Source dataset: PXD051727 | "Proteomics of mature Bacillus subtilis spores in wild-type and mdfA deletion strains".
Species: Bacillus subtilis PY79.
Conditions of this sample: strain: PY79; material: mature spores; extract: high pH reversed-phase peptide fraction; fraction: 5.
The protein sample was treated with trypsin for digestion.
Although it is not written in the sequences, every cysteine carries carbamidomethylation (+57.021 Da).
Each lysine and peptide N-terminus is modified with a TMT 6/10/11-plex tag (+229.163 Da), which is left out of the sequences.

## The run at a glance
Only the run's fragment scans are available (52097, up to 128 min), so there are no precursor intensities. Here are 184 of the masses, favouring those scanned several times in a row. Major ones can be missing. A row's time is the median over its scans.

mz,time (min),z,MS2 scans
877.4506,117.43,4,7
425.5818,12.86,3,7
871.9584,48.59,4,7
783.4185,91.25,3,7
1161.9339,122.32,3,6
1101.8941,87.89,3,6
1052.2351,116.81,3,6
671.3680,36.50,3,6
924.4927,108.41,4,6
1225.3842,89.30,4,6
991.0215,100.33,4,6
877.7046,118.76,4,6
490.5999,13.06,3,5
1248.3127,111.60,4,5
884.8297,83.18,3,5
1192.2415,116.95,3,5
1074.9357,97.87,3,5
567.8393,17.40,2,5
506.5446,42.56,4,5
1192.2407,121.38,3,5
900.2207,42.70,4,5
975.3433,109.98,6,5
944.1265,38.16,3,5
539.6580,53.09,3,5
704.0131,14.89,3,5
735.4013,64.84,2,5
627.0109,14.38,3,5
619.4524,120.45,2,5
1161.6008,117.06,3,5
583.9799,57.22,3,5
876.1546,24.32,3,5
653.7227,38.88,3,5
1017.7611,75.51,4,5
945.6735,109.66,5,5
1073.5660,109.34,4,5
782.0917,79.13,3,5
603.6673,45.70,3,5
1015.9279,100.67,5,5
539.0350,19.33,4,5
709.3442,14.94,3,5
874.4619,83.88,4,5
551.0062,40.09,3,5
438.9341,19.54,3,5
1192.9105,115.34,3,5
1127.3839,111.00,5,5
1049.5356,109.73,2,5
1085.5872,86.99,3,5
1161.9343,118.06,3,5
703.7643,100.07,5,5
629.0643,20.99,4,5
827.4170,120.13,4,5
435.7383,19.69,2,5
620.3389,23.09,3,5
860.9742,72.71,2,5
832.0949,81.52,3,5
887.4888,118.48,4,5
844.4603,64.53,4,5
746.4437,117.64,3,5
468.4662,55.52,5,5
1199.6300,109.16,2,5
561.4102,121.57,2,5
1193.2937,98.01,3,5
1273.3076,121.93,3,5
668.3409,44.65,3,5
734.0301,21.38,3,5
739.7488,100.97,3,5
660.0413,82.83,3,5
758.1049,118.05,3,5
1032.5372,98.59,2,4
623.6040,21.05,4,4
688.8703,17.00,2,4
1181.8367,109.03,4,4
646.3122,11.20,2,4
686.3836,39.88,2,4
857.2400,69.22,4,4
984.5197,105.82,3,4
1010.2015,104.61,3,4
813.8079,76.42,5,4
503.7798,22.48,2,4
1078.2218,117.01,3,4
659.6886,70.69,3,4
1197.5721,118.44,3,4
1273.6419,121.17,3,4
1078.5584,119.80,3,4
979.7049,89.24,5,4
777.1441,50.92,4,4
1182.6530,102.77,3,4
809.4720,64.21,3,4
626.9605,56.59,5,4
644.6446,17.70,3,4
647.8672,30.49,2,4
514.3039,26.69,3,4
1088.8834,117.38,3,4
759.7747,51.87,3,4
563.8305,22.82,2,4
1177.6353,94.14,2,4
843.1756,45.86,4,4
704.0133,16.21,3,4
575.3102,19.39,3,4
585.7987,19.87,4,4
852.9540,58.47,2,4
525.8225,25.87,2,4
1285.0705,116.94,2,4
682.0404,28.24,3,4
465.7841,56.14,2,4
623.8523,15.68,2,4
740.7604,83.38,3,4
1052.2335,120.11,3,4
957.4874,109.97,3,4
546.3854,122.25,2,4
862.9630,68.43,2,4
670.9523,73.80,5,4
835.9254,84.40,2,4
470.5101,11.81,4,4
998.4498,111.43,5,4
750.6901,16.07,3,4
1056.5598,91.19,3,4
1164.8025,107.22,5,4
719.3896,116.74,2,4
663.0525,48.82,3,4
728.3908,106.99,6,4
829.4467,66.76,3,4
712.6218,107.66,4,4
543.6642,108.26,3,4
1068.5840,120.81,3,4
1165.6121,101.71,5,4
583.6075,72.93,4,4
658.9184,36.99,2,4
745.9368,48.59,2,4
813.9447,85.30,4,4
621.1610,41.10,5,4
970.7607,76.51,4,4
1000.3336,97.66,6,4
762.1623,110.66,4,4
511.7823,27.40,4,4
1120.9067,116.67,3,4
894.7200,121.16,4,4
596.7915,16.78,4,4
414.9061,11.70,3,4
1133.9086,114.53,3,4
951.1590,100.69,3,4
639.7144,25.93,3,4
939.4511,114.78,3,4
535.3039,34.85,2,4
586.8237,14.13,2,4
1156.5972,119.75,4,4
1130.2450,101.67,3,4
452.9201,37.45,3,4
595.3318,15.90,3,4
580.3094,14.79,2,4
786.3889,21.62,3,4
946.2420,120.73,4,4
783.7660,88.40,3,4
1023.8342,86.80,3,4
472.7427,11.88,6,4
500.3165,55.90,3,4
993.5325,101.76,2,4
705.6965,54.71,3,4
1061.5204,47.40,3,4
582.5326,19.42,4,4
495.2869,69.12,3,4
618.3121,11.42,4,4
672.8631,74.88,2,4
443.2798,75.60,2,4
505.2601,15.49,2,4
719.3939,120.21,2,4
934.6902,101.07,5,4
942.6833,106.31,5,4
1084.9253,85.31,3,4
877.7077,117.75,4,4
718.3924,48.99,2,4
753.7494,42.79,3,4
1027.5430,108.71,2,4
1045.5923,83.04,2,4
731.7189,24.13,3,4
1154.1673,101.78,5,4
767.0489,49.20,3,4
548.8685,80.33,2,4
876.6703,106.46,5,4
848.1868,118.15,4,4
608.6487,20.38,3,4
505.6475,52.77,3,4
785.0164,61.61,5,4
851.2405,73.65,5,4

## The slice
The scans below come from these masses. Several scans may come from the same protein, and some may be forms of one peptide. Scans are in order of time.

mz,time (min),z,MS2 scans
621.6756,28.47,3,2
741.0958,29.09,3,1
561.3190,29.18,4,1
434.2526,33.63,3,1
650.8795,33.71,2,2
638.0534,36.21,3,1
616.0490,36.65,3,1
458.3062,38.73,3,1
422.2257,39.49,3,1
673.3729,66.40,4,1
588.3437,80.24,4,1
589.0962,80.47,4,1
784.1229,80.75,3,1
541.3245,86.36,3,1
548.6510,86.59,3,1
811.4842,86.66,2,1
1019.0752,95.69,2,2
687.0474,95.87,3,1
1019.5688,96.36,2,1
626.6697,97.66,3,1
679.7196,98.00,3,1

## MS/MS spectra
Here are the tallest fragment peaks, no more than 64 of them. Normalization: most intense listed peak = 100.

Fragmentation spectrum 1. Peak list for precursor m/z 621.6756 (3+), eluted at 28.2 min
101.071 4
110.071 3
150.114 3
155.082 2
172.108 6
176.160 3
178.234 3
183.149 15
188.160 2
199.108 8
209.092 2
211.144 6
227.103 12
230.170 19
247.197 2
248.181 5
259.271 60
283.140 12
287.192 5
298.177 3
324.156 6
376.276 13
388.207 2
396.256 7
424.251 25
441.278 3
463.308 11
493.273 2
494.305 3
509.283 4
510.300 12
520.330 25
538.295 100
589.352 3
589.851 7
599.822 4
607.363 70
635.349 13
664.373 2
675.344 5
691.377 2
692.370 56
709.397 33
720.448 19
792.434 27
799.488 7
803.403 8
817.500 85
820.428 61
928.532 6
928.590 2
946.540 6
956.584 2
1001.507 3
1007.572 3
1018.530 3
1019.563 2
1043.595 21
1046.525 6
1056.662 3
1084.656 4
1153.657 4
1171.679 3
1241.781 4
Suggested sequence: GHNPGQPEPLSGSK
How sure: almost certain, 99%
Identified fragments: 538.295: b3 | 817.500: y6 | 607.363: y4 | 820.428: b6 | 692.370: b5 | 792.434: a6 | 520.330: y3 | 424.251: b2 | 1043.595: y8 | 230.170: whole tag | 720.448: y5 | 183.149: internal-PL-CO | 376.276: y1 | 635.349: b4 | 510.300: a3 | 227.103: internal-PE | 283.140: internal-PGQ | 463.308: y2 | 803.403: b6-NH3 | 199.108: internal-PE-CO | 396.256: a2 | 799.488: y6-H2O | 211.144: internal-PL | 324.156: internal-PEP | 946.540: y7 | 1046.525: b8 | 928.532: y7-H2O | 675.344: b5-NH3 | 287.192: b1 | 101.071: immonium Q | 110.071: immonium H | 589.352: y4-H2O | 298.177: internal-PLS | 1018.530: a8 | 664.373: a5 | 209.092: internal-PE-H2O | 155.082: internal-PG

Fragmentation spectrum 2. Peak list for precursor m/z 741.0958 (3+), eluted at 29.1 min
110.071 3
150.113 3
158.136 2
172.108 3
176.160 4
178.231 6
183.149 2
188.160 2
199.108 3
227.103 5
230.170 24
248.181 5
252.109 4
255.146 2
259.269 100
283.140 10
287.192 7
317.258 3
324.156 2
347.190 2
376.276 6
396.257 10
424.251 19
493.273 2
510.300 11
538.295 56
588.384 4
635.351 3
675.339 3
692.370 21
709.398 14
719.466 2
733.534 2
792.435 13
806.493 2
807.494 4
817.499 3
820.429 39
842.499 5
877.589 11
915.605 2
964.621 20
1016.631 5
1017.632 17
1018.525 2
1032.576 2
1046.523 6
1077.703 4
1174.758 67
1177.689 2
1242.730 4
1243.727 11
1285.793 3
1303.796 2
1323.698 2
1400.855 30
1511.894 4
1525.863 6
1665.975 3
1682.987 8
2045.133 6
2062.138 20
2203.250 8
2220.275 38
Suggested sequence: GHNPGQPEPLSGSKK at M+1
How sure: almost certain, 99%
Identified fragments: 1174.758: y7 | 538.295: b3 | 820.429: b6 | 2220.275: prec | 1400.855: y9 | 230.170: whole tag | 692.370: b5 | 964.621: y5 | 424.251: b2 | 792.435: a6 | 510.300: a3 | 877.589: y4 | 396.257: a2 | 283.140: internal-PGQ | 1682.987: y12 | 287.192: b1 | 376.276: y1 | 1046.523: b8 | 227.103: internal-PE | 1511.894: y10-NH3 | 1077.703: y6 | 252.109: internal-HN | 1665.975: y12-NH3 | 635.351: b4 | 1285.793: y8-H2O | 110.071: immonium H | 199.108: internal-PE-CO | 675.339: b5-NH3 | 733.534: y2 | 324.156: internal-PEP | 1303.796: y8 | 1018.525: a8

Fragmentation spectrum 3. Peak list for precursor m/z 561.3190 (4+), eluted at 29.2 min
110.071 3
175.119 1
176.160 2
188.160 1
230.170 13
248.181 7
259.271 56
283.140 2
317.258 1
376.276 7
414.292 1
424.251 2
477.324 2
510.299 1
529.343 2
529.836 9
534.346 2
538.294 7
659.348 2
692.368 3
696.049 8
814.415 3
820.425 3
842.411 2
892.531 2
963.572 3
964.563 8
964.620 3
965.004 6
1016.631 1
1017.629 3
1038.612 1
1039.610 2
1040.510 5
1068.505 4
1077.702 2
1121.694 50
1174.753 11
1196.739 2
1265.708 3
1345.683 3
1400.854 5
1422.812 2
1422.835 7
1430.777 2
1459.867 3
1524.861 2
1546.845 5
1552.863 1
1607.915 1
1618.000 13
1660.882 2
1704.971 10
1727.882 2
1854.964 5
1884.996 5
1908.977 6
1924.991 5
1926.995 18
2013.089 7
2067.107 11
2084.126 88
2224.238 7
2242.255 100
Suggested sequence: GHNPGQPEPLSGSKK with a sodium ion in place of a proton (+21.982 Da) (unlocalised)
How sure: about even, 40%
Not ruled out: none of these - about even, 60%
Identified fragments: 2242.255: prec | 230.170: whole tag | 1174.753: y7 | 1704.971: y12 | 538.294: b3 | 1422.835: y9 | 376.276: y1 | 1040.510: a8 | 1068.505: b8 | 692.368: b5 | 964.620: y5 | 820.425: b6 | 110.071: immonium H | 424.251: b2 | 1077.702: y6 | 1607.915: y11 | 510.299: a3

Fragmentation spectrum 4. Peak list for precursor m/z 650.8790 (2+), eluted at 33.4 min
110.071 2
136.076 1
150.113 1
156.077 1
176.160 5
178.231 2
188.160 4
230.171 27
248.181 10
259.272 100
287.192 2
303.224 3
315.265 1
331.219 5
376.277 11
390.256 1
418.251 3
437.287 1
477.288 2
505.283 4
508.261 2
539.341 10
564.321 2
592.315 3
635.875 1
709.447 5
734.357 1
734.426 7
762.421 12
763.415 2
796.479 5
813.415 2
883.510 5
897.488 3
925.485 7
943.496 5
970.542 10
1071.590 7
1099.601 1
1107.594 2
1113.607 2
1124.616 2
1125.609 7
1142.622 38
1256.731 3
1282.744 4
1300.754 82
Suggested sequence: TSSSGLYK
How sure: almost certain, 99%
Identified fragments: 1300.754: prec | 230.171: whole tag | 762.421: b6 | 376.277: y1 | 970.542: y7 | 539.341: y2 | 925.485: b7 | 734.426: a6 | 883.510: y6 | 331.219: b1 | 709.447: y4 | 796.479: y5 | 505.283: b3 | 418.251: b2 | 303.224: a1 | 592.315: b4 | 897.488: a7 | 477.288: a3 | 564.321: a4 | 390.256: a2 | 136.076: immonium Y

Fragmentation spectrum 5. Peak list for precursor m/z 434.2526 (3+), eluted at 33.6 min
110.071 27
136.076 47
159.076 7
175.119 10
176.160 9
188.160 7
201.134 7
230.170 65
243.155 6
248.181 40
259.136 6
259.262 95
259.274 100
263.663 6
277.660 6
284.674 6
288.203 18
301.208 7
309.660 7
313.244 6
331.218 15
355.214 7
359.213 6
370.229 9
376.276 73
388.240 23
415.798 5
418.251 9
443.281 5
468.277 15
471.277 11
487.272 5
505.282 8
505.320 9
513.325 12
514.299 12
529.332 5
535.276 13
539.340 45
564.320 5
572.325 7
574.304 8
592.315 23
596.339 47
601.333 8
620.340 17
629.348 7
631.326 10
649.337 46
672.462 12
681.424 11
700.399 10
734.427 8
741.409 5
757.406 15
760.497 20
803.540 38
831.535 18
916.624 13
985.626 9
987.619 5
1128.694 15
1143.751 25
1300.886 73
Same neutral mass as scan 4, at another charge and at about the same time. Shared peaks include scan 4's b1, b2, b3, b4, y1 and y2.
Suggested sequence: TSSSGLYK
How sure: highly likely, 90%
Identified fragments: 376.276: y1 | 230.170: whole tag | 136.076: immonium Y | 649.337: b5 | 539.340: y2 | 592.315: b4 | 331.218: b1 | 631.326: b5-H2O | 418.251: b2 | 574.304: b4-H2O | 505.282: b3 | 487.272: b3-H2O | 564.320: a4

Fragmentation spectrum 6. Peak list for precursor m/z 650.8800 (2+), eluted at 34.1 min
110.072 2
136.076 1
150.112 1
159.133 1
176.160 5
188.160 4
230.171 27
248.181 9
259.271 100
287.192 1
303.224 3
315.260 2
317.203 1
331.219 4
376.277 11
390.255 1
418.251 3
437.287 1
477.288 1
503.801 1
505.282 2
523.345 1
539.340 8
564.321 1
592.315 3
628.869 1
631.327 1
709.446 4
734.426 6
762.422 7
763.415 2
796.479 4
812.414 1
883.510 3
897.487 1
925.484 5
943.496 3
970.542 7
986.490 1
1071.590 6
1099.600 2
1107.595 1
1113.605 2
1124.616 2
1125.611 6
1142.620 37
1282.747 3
Same precursor as scan 4. The peaks in common include that scan's b6, b7, y1, y2, y4, y5, y6 and y7.
Suggested sequence: TSSSGLYK
How sure: almost certain, 99%
Identified fragments: 230.171: whole tag | 376.277: y1 | 539.340: y2 | 762.422: b6 | 970.542: y7 | 734.426: a6 | 925.484: b7 | 709.446: y4 | 331.219: b1 | 796.479: y5 | 883.510: y6 | 303.224: a1 | 418.251: b2 | 592.315: b4 | 505.282: b3 | 564.321: a4 | 136.076: immonium Y | 477.288: a3 | 897.487: a7 | 390.255: a2 | 631.327: b5-H2O

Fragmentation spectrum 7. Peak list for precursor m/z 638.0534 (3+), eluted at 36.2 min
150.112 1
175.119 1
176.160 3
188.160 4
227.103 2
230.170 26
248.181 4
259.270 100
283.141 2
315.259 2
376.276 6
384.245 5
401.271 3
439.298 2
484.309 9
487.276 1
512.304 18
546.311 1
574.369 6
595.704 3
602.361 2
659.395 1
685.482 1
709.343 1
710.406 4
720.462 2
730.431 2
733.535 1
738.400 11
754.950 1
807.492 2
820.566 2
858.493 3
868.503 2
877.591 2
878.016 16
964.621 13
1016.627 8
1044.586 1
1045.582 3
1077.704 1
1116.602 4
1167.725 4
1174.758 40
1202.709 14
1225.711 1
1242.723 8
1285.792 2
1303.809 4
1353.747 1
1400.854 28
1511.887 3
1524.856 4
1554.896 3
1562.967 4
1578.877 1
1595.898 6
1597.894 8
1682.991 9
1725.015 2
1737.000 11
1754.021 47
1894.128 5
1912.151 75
Suggested sequence: PGQPEPLSGSKK
How sure: almost certain, 99%
Identified fragments: 1912.151: prec | 1174.758: y7 | 1400.854: y9 | 230.170: whole tag | 512.304: b3 | 964.621: y5 | 738.400: b5 | 484.309: a3 | 376.276: y1 | 384.245: b2 | 710.406: a5 | 1303.809: y8 | 1511.887: y10-NH3 | 820.566: y3 | 877.591: y4 | 1285.792: y8-H2O | 283.141: internal-GQP | 439.298: y4++ | 1077.704: y6 | 733.535: y2

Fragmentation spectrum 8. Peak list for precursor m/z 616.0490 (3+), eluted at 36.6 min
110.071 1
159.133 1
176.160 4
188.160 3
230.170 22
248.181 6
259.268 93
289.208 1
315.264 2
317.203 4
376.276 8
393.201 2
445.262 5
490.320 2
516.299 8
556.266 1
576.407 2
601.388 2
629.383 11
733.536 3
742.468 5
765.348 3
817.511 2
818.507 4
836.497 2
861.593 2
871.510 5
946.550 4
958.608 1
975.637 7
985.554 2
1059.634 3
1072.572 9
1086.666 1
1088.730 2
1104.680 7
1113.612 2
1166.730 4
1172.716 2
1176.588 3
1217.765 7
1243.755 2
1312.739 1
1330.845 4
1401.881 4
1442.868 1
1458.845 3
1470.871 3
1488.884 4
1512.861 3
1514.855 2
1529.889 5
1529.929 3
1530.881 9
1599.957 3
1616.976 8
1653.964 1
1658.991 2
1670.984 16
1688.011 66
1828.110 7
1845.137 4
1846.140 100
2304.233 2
Suggested sequence: SQALIENQKK
How sure: almost certain, 99%
Identified fragments: 1846.140: prec | 230.170: whole tag | 629.383: b4 | 376.276: y1 | 516.299: b3 | 1104.680: y5 | 975.637: y4 | 1217.765: y6 | 742.468: b5 | 871.510: b6 | 445.262: b2 | 1401.881: y8 | 1330.845: y7 | 317.203: b1 | 733.536: y2 | 1470.871: b9 | 861.593: y3 | 1113.612: b8 | 985.554: b7 | 601.388: a4 | 289.208: a1 | 1086.666: y5-H2O | 1442.868: a9 | 958.608: y4-NH3

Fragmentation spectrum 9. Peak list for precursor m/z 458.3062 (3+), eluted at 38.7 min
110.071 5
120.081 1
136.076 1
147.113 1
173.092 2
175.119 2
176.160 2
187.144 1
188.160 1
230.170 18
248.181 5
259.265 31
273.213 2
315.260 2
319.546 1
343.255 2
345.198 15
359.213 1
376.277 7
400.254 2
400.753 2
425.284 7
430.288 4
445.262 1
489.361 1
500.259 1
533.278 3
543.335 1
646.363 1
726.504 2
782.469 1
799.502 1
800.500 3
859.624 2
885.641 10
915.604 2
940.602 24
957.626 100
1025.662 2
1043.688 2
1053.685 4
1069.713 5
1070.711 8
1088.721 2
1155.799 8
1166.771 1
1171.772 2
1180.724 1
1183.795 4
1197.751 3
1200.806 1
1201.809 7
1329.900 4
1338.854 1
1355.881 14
Suggested sequence: unknown

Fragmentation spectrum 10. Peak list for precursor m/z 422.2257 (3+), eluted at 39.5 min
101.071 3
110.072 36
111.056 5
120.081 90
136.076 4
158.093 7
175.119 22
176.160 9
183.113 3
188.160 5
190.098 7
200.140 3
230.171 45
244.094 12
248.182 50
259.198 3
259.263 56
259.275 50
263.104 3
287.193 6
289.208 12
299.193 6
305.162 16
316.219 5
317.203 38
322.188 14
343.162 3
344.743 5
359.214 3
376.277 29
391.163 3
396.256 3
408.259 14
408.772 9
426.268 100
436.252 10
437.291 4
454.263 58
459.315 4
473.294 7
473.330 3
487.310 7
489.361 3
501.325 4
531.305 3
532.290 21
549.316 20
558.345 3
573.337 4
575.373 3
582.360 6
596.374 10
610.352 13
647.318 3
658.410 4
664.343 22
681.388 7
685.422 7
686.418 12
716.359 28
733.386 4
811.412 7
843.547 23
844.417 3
Suggested sequence: SHFDQVFR
How sure: almost certain, 99%
Identified fragments: 426.268: a2 | 120.081: immonium F | 454.263: b2 | 230.171: whole tag | 317.203: b1 | 110.072: immonium H | 716.359: b4 | 664.343: y5 | 175.119: y1 | 532.290: y4-NH3 | 549.316: y4 | 305.162: y2-NH3 | 322.188: y2 | 244.094: internal-DQ | 289.208: a1 | 436.252: b2-H2O | 158.093: y1-NH3 | 811.412: y6 | 573.337: a3 | 263.104: internal-FD | 647.318: y5-NH3 | 844.417: b5 | 101.071: immonium Q | 531.305: y4-H2O | 343.162: internal-DQV | 391.163: internal-FDQ

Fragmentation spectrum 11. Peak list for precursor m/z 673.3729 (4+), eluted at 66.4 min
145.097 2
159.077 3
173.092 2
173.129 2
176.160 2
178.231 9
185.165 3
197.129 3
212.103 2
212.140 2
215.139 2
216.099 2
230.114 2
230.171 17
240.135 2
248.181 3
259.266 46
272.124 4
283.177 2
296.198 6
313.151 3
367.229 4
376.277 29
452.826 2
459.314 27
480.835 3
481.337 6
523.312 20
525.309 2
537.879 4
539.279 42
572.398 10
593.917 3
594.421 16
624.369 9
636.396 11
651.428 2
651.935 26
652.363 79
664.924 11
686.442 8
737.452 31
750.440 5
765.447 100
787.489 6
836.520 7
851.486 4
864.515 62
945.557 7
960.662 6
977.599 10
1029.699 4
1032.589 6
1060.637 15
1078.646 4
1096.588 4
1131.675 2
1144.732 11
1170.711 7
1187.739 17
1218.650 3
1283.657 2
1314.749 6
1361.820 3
Suggested sequence: not identified

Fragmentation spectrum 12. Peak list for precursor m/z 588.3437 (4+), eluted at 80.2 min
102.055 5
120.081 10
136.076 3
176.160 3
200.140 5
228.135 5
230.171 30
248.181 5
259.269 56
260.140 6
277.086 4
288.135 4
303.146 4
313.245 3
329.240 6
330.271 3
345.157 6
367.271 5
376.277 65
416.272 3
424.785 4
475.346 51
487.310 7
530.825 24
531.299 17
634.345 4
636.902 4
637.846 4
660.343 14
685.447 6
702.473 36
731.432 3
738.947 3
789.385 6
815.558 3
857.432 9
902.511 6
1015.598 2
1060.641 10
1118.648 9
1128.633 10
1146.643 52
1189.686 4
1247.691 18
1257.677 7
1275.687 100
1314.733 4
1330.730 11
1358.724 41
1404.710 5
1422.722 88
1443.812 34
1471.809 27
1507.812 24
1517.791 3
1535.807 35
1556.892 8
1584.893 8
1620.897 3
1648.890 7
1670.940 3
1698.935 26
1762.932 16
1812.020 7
Suggested sequence: VSDEEKEM(ox)LLNLVK
How sure: almost certain, 99%
Identified fragments: 1275.687: b7 | 1422.722: b8 | 376.277: y1 | 1146.643: b6 | 475.346: y2 | 1358.724: b8-CH4SO | 702.473: y4 | 1535.807: b9 | 230.171: whole tag | 1471.809: b9-CH4SO | 1698.935: b11-CH4SO | 1507.812: a9 | 1247.691: a7 | 531.299: b3 | 1762.932: b11 | 660.343: b4 | 1128.633: b6-H2O | 1118.648: a6 | 1584.893: b10-CH4SO | 487.310: internal-EK | 1257.677: b7-H2O | 1648.890: b10 | 1812.020: b12-CH4SO | 685.447: y4-NH3 | 789.385: b5 | 329.240: b1 | 1404.710: b8-H2O | 228.135: internal-LN | 102.055: immonium E | 200.140: internal-LN-CO | 634.345: internal-KEM(ox) | 277.086: internal-EM(ox) | 1620.897: a10 | 815.558: y5 | 1517.791: b9-H2O | 416.272: b2

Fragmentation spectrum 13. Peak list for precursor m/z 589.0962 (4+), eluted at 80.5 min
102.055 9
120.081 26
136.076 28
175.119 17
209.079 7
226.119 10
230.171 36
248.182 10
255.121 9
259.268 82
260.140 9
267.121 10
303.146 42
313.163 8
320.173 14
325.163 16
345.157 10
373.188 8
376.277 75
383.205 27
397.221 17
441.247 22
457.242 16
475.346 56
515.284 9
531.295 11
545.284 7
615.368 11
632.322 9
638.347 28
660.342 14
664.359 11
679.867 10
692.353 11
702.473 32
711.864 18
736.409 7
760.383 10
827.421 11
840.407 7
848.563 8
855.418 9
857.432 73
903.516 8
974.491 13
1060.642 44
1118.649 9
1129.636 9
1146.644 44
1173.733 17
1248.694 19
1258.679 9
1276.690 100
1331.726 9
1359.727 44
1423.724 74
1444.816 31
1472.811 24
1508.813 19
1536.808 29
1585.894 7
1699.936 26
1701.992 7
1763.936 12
Suggested sequence: VSDEEKEM(ox)LLNLVK at M+3
How sure: almost certain, 99%
Identified fragments: 376.277: y1 | 475.346: y2 | 1146.644: b6 | 230.171: whole tag | 702.473: y4 | 638.347: b7++ | 711.864: b8++ | 660.342: b4 | 531.295: b3 | 1118.649: a6 | 102.055: immonium E

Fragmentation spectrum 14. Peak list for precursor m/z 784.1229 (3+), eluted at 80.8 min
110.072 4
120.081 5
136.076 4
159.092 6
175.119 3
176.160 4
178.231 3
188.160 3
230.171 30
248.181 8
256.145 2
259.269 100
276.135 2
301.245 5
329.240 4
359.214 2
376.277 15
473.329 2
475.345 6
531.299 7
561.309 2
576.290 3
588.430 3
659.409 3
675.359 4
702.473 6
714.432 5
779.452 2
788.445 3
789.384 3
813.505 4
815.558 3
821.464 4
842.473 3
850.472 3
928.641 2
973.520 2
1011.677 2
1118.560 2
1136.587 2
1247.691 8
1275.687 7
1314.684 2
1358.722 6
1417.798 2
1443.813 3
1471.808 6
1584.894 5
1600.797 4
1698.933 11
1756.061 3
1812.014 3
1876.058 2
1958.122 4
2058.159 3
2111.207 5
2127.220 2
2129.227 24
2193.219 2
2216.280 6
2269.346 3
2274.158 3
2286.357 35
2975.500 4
The same neutral mass as scan 12, in a different charge state. Shared peaks include that scan's b1, b3, b5, b7, y1, y2, y4 and y5.
Suggested sequence: VSDEEKEM(ox)LLNLVK
How sure: highly likely, 90%
Identified fragments: 230.171: whole tag | 376.277: y1 | 1698.933: b11-CH4SO | 1247.691: a7 | 531.299: b3 | 1275.687: b7 | 702.473: y4 | 1471.808: b9-CH4SO | 1358.722: b8-CH4SO | 475.345: y2 | 301.245: a1 | 1584.894: b10-CH4SO | 329.240: b1 | 1958.122: y13-CH4SO | 588.430: y3 | 815.558: y5 | 1812.014: b12-CH4SO | 1756.061: y11-CH4SO | 789.384: b5 | 1011.677: y7-CH4SO | 928.641: y6

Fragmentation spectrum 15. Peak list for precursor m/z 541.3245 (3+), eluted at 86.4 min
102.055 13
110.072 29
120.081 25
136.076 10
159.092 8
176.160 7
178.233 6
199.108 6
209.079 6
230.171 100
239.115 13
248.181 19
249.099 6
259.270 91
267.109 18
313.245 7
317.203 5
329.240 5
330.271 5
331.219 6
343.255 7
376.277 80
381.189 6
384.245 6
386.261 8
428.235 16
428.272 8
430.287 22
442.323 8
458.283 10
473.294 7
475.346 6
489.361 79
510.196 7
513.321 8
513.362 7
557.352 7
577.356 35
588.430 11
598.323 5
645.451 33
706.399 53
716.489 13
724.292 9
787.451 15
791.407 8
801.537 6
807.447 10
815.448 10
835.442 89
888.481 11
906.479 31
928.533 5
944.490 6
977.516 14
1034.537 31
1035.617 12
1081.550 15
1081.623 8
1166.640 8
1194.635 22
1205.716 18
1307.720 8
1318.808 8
Suggested sequence: SIFEEAAGVLK
How sure: almost certain, 99%
Identified fragments: 230.171: whole tag | 835.442: b5 | 376.277: y1 | 489.361: y2 | 706.399: b4 | 577.356: b3 | 645.451: y4 | 1034.537: b8 | 906.479: b6 | 120.081: immonium F | 430.287: b2 | 977.516: b7 | 716.489: y5 | 102.055: immonium E | 588.430: y3 | 807.447: a5 | 317.203: b1

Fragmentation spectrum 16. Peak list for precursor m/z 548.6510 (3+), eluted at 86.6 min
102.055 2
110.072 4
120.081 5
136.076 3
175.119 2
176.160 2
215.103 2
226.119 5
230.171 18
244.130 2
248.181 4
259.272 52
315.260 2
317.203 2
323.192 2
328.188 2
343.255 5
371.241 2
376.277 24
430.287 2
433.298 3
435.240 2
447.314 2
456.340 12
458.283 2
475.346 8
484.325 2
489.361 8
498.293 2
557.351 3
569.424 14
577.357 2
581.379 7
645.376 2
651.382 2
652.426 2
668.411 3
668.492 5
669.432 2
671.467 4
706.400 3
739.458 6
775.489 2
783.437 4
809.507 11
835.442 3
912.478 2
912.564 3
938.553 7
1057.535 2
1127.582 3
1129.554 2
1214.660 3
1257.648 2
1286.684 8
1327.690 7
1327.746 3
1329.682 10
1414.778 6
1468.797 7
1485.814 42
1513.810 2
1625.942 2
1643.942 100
Suggested sequence: none found

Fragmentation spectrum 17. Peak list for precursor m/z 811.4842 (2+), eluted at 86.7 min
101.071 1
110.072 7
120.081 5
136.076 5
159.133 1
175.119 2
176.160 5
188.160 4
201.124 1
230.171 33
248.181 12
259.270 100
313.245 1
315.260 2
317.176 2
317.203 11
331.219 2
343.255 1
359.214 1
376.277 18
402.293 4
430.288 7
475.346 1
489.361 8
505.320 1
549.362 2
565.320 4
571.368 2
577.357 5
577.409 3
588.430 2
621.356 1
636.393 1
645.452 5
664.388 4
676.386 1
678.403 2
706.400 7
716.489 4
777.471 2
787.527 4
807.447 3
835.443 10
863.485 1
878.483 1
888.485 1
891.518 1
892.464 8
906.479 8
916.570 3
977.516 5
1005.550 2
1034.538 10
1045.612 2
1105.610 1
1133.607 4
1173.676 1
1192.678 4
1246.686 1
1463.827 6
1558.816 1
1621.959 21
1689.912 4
Same neutral mass as scan 15, in a different charge state and at about the same time. The peaks in common include that scan's b6, b7, b8, y1, y2, y3, y4 and y5.
Suggested sequence: SIFEEAAGVLK
How sure: almost certain, 99%
Identified fragments: 230.171: whole tag | 1621.959: prec | 376.277: y1 | 317.203: b1 | 835.443: b5 | 1034.538: b8 | 906.479: b6 | 489.361: y2 | 430.288: b2 | 706.400: b4 | 645.452: y4 | 577.357: b3 | 120.081: immonium F | 977.516: b7 | 716.489: y5 | 402.293: a2 | 787.527: y6 | 1133.607: b9 | 1192.678: y9 | 916.570: y7 | 807.447: a5 | 678.403: a4 | 1045.612: y8 | 588.430: y3 | 549.362: a3 | 1105.610: a9 | 878.483: a6 | 1246.686: b10

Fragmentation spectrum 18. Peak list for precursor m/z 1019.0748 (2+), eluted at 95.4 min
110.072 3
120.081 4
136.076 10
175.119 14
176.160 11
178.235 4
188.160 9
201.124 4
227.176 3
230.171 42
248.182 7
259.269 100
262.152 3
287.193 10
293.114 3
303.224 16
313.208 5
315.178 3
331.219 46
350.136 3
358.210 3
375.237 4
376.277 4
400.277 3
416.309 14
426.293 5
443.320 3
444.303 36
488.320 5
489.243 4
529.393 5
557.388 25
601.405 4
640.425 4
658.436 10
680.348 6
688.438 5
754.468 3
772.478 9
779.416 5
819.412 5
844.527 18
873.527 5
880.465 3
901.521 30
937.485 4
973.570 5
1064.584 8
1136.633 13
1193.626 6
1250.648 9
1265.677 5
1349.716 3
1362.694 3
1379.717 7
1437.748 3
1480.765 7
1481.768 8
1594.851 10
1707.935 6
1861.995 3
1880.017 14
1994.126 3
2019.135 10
Suggested sequence: TILTNEYEGVSLLLSR
How sure: almost certain, 99%
Identified fragments: 331.219: b1 | 230.171: whole tag | 444.303: b2 | 901.521: b6 | 557.388: b3 | 844.527: y8 | 303.224: a1 | 175.119: y1 | 416.309: a2 | 1136.633: y10 | 658.436: b4 | 136.076: immonium Y | 772.478: b5 | 1250.648: b9 | 1481.768: y13 M+1 | 1064.584: b7 | 1480.765: y13 | 1379.717: y12 | 1193.626: b8 | 1265.677: y11 | 529.393: a3 | 426.293: b2-H2O | 873.527: a6 | 973.570: y9 | 488.320: y4 | 688.438: y6 | 375.237: y3 | 640.425: b4-H2O | 601.405: y5 | 201.124: internal-SL | 262.152: y2 | 227.176: internal-IL | 358.210: y3-NH3 | 1362.694: y12-NH3 | 1349.716: b10 | 293.114: internal-EY | 350.136: internal-YEG | 754.468: b5-H2O
Likely interfering peptide: EASYVTGITLFADGGMTQYPSFQAGRG (3+), giving 680.348: b4 | 779.416: b5 | 819.412: y8 | 880.465: b6 | 937.485: b7

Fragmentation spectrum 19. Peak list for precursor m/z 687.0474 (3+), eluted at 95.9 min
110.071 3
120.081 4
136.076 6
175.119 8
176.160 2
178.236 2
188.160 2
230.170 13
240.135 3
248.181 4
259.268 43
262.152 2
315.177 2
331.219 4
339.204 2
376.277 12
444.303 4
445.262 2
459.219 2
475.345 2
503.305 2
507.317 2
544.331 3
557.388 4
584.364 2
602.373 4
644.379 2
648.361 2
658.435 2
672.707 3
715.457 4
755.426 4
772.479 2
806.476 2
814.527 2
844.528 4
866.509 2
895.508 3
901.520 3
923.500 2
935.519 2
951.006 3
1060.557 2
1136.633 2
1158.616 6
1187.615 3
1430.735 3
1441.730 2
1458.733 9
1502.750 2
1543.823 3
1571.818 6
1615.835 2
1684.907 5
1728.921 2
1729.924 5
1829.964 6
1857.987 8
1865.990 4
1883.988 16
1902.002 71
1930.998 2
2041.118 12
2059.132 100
Compared with scan 18, this peptide measures about 21.99 Da heavier. Shared peaks include scan 18's b2, b3, b4, b5, b6, y1, y2 and y8. Shifted by that mass: that scan's y10 to 1158.616, y13 to 1502.750.
Suggested sequence: TILTNEYEGVSLLLSR plus a sodium ion in place of a proton (+21.982 Da), site not determined
How sure: highly likely, 90%
Identified fragments: 2059.132: prec | 230.170: whole tag | 1458.733: b11 | 175.119: y1 | 1158.616: y10 | 136.076: immonium Y | 1571.818: b12 | 1729.924: y15 M+1 | 1684.907: b13 | 844.528: y8 | 444.303: b2 | 331.219: b1 | 557.388: b3 | 1543.823: a12 | 901.520: b6 | 1430.735: a11 | 1728.921: y15 | 772.479: b5 | 1615.835: y14 | 262.152: y2 | 1502.750: y13 | 658.435: b4

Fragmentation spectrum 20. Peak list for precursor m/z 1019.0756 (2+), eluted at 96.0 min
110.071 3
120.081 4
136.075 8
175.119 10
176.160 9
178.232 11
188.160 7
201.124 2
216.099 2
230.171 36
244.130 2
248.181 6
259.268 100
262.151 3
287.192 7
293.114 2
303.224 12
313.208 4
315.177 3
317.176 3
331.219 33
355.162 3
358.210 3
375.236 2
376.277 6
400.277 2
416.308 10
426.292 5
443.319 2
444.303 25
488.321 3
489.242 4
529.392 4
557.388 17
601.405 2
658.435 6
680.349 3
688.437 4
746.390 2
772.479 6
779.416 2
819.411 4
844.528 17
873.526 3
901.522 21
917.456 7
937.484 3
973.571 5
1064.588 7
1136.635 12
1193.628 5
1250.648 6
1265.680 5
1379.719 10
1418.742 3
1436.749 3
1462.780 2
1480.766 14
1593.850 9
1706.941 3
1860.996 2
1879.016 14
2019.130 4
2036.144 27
Same precursor as scan 18. Recurring here: that scan's y5, y6, y8, y9, y10, y11, y12 and y13.
Suggested sequence: TILTNEYEGVSLLLSR
How sure: almost certain, 99%
Identified fragments: 230.171: whole tag | 331.219: b1 | 444.303: b2 | 901.522: b6 | 844.528: y8 | 557.388: b3 | 1480.766: y13 | 1136.635: y10 | 303.224: a1 | 175.119: y1 | 1379.719: y12 | 416.308: a2 | 1593.850: y14 | 136.075: immonium Y | 1064.588: b7 | 1250.648: b9 | 658.435: b4 | 772.479: b5 | 973.571: y9 | 1265.680: y11 | 1193.628: b8 | 426.292: b2-H2O | 688.437: y6 | 529.392: a3 | 262.151: y2 | 488.321: y4 | 1706.941: y15 | 873.526: a6 | 358.210: y3-NH3 | 1418.742: b11-H2O | 1436.749: b11 | 201.124: internal-SL | 375.236: y3 | 601.405: y5 | 293.114: internal-EY | 244.130: internal-GVS | 216.099: internal-TN

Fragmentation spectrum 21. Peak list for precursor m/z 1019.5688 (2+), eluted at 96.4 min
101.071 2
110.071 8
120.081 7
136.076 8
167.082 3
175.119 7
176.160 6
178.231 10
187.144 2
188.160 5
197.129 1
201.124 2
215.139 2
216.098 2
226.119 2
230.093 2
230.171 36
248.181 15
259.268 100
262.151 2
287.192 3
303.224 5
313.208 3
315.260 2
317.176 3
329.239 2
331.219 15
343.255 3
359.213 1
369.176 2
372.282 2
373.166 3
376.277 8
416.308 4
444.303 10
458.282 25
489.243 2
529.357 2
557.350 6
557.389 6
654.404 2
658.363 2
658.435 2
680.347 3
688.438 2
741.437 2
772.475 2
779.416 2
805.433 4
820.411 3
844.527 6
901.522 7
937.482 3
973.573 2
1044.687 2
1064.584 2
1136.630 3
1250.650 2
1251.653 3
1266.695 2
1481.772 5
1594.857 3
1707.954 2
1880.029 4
Suggested sequence: TILTNEYEGVSLLLSR at M+1
How sure: highly likely, 90%
Identified fragments: 230.171: whole tag | 331.219: b1 | 444.303: b2 | 136.076: immonium Y | 175.119: y1 | 901.522: b6 | 557.389: b3 | 844.527: y8 | 303.224: a1 | 416.308: a2 | 1136.630: y10 | 1251.653: b9 M+1 | 1250.650: b9 | 772.475: b5 | 658.435: b4 | 688.438: y6 | 1064.584: b7 | 973.573: y9 | 262.151: y2

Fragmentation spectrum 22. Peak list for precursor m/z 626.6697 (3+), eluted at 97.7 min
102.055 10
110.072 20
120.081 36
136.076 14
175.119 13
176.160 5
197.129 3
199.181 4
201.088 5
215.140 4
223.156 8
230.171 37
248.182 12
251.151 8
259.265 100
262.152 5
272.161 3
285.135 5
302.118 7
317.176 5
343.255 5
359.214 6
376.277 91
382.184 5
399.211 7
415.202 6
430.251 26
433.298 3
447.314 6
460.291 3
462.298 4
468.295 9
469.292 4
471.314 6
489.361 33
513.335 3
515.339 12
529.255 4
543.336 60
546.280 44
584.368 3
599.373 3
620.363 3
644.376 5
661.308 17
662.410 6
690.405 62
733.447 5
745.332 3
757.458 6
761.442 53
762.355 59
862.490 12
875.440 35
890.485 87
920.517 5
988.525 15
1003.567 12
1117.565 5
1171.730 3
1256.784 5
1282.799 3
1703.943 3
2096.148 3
Suggested sequence: EAIFAELITDFHSR
How sure: almost certain, 99%
Identified fragments: 890.485: b6 | 690.405: b4 | 543.336: b3 | 762.355: y6 | 761.442: b5 | 546.280: y4 | 230.171: whole tag | 120.081: immonium F | 875.440: y7 | 430.251: b2 | 110.072: immonium H | 661.308: y5 | 988.525: y8 | 175.119: y1 | 1003.567: b7 | 862.490: a6 | 515.339: a3 | 102.055: immonium E | 399.211: y3 | 662.410: a4 | 359.214: b1 | 1117.565: y9 | 262.152: y2 | 285.135: internal-FH | 382.184: y3-NH3 | 201.088: internal-AE | 733.447: a5 | 215.140: internal-IT | 529.255: y4-NH3 | 197.129: internal-IT-H2O | 745.332: y6-NH3

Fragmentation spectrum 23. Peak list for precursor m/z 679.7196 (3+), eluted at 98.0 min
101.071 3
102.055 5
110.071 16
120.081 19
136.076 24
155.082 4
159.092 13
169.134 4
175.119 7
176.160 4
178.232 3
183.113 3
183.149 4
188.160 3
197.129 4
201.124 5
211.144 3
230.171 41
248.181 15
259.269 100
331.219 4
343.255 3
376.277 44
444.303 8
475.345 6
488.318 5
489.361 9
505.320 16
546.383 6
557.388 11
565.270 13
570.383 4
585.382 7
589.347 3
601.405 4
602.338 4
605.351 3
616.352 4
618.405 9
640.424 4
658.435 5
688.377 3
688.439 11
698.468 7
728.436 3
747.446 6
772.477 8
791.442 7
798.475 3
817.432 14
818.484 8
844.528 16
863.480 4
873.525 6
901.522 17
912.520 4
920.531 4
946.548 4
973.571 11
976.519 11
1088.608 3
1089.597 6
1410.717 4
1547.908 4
The same neutral mass as scan 20, at another charge, but 2 min later. The peaks in common include scan 20's b5, b6, y1, y4, y5, y6, y8 and y9.
Suggested sequence: TILTNEYEGVSLLLSR
How sure: almost certain, 99%
Identified fragments: 230.171: whole tag | 136.076: immonium Y | 901.522: b6 | 844.528: y8 | 973.571: y9 | 557.388: b3 | 688.439: y6 | 772.477: b5 | 444.303: b2 | 175.119: y1 | 873.525: a6 | 658.435: b4 | 488.318: y4 | 102.055: immonium E | 331.219: b1 | 601.405: y5 | 640.424: b4-H2O
Likely interfering peptide: GMM(ox)LIANIQAELEK (3+), giving 376.277: y1 | 505.320: y2 | 565.270: b3 | 618.405: y3 | 747.446: y4 | 791.442: b5 | 818.484: y5 | 946.548: y6 | 976.519: b7 | 1089.597: b8

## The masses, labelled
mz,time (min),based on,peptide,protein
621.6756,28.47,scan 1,GHNPGQPEPLSGSK,sspP
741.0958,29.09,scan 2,GHNPGQPEPLSGSKK at M+1,sspP
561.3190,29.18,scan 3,GHNPGQPEPLSGSKK with a sodium ion in place of a proton (+21.982 Da); the site is not settled (only a guess),"sspP, if the peptide is right"
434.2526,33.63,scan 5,TSSSGLYK,cwlC
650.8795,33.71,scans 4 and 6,TSSSGLYK,cwlC
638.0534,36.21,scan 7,PGQPEPLSGSKK,sspP
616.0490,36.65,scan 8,SQALIENQKK,cotW
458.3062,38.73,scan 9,not assigned,-
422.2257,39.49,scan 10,SHFDQVFR,smc
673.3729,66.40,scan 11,not assigned,-
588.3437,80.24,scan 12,VSDEEKEM(ox)LLNLVK,cotW
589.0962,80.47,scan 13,VSDEEKEM(ox)LLNLVK at M+3,cotW
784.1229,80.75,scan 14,VSDEEKEM(ox)LLNLVK,cotW
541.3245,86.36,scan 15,SIFEEAAGVLK,smc
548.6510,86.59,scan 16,not assigned,-
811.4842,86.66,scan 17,SIFEEAAGVLK,smc
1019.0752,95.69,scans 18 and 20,TILTNEYEGVSLLLSR,cwlC
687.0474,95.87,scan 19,TILTNEYEGVSLLLSR with a sodium ion in place of a proton (+21.982 Da) (unlocalised),cwlC
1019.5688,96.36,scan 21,TILTNEYEGVSLLLSR at M+1,cwlC
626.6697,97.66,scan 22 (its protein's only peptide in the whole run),EAIFAELITDFHSR,ydgC (rests on one peptide)
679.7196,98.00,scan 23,TILTNEYEGVSLLLSR,cwlC

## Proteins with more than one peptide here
- Scans 1, 2 and 7: 3 peptides of Small, acid-soluble spore protein P (sspP, P71032). These scans cover residues 17-31 of its 48 residues. Scan 3 may belong here too.
- Scans 4, 5, 6, 18, 19, 20, 21 and 23: 2 peptides of Sporulation-specific N-acetylmuramoyl-L-alanine amidase (cwlC, Q06320). These scans cover residues 37-52 and 180-187 of its 255 residues.
- Scans 8, 12, 13 and 14: 2 peptides of Spore coat protein W (cotW, Q08310). These scans cover residues 42-55 and 61-70 of its 105 residues.
- Scans 10, 15 and 17: 2 peptides of Chromosome partition protein Smc (smc, P51834). These scans cover residues 159-169 and 1042-1049 of its 1186 residues.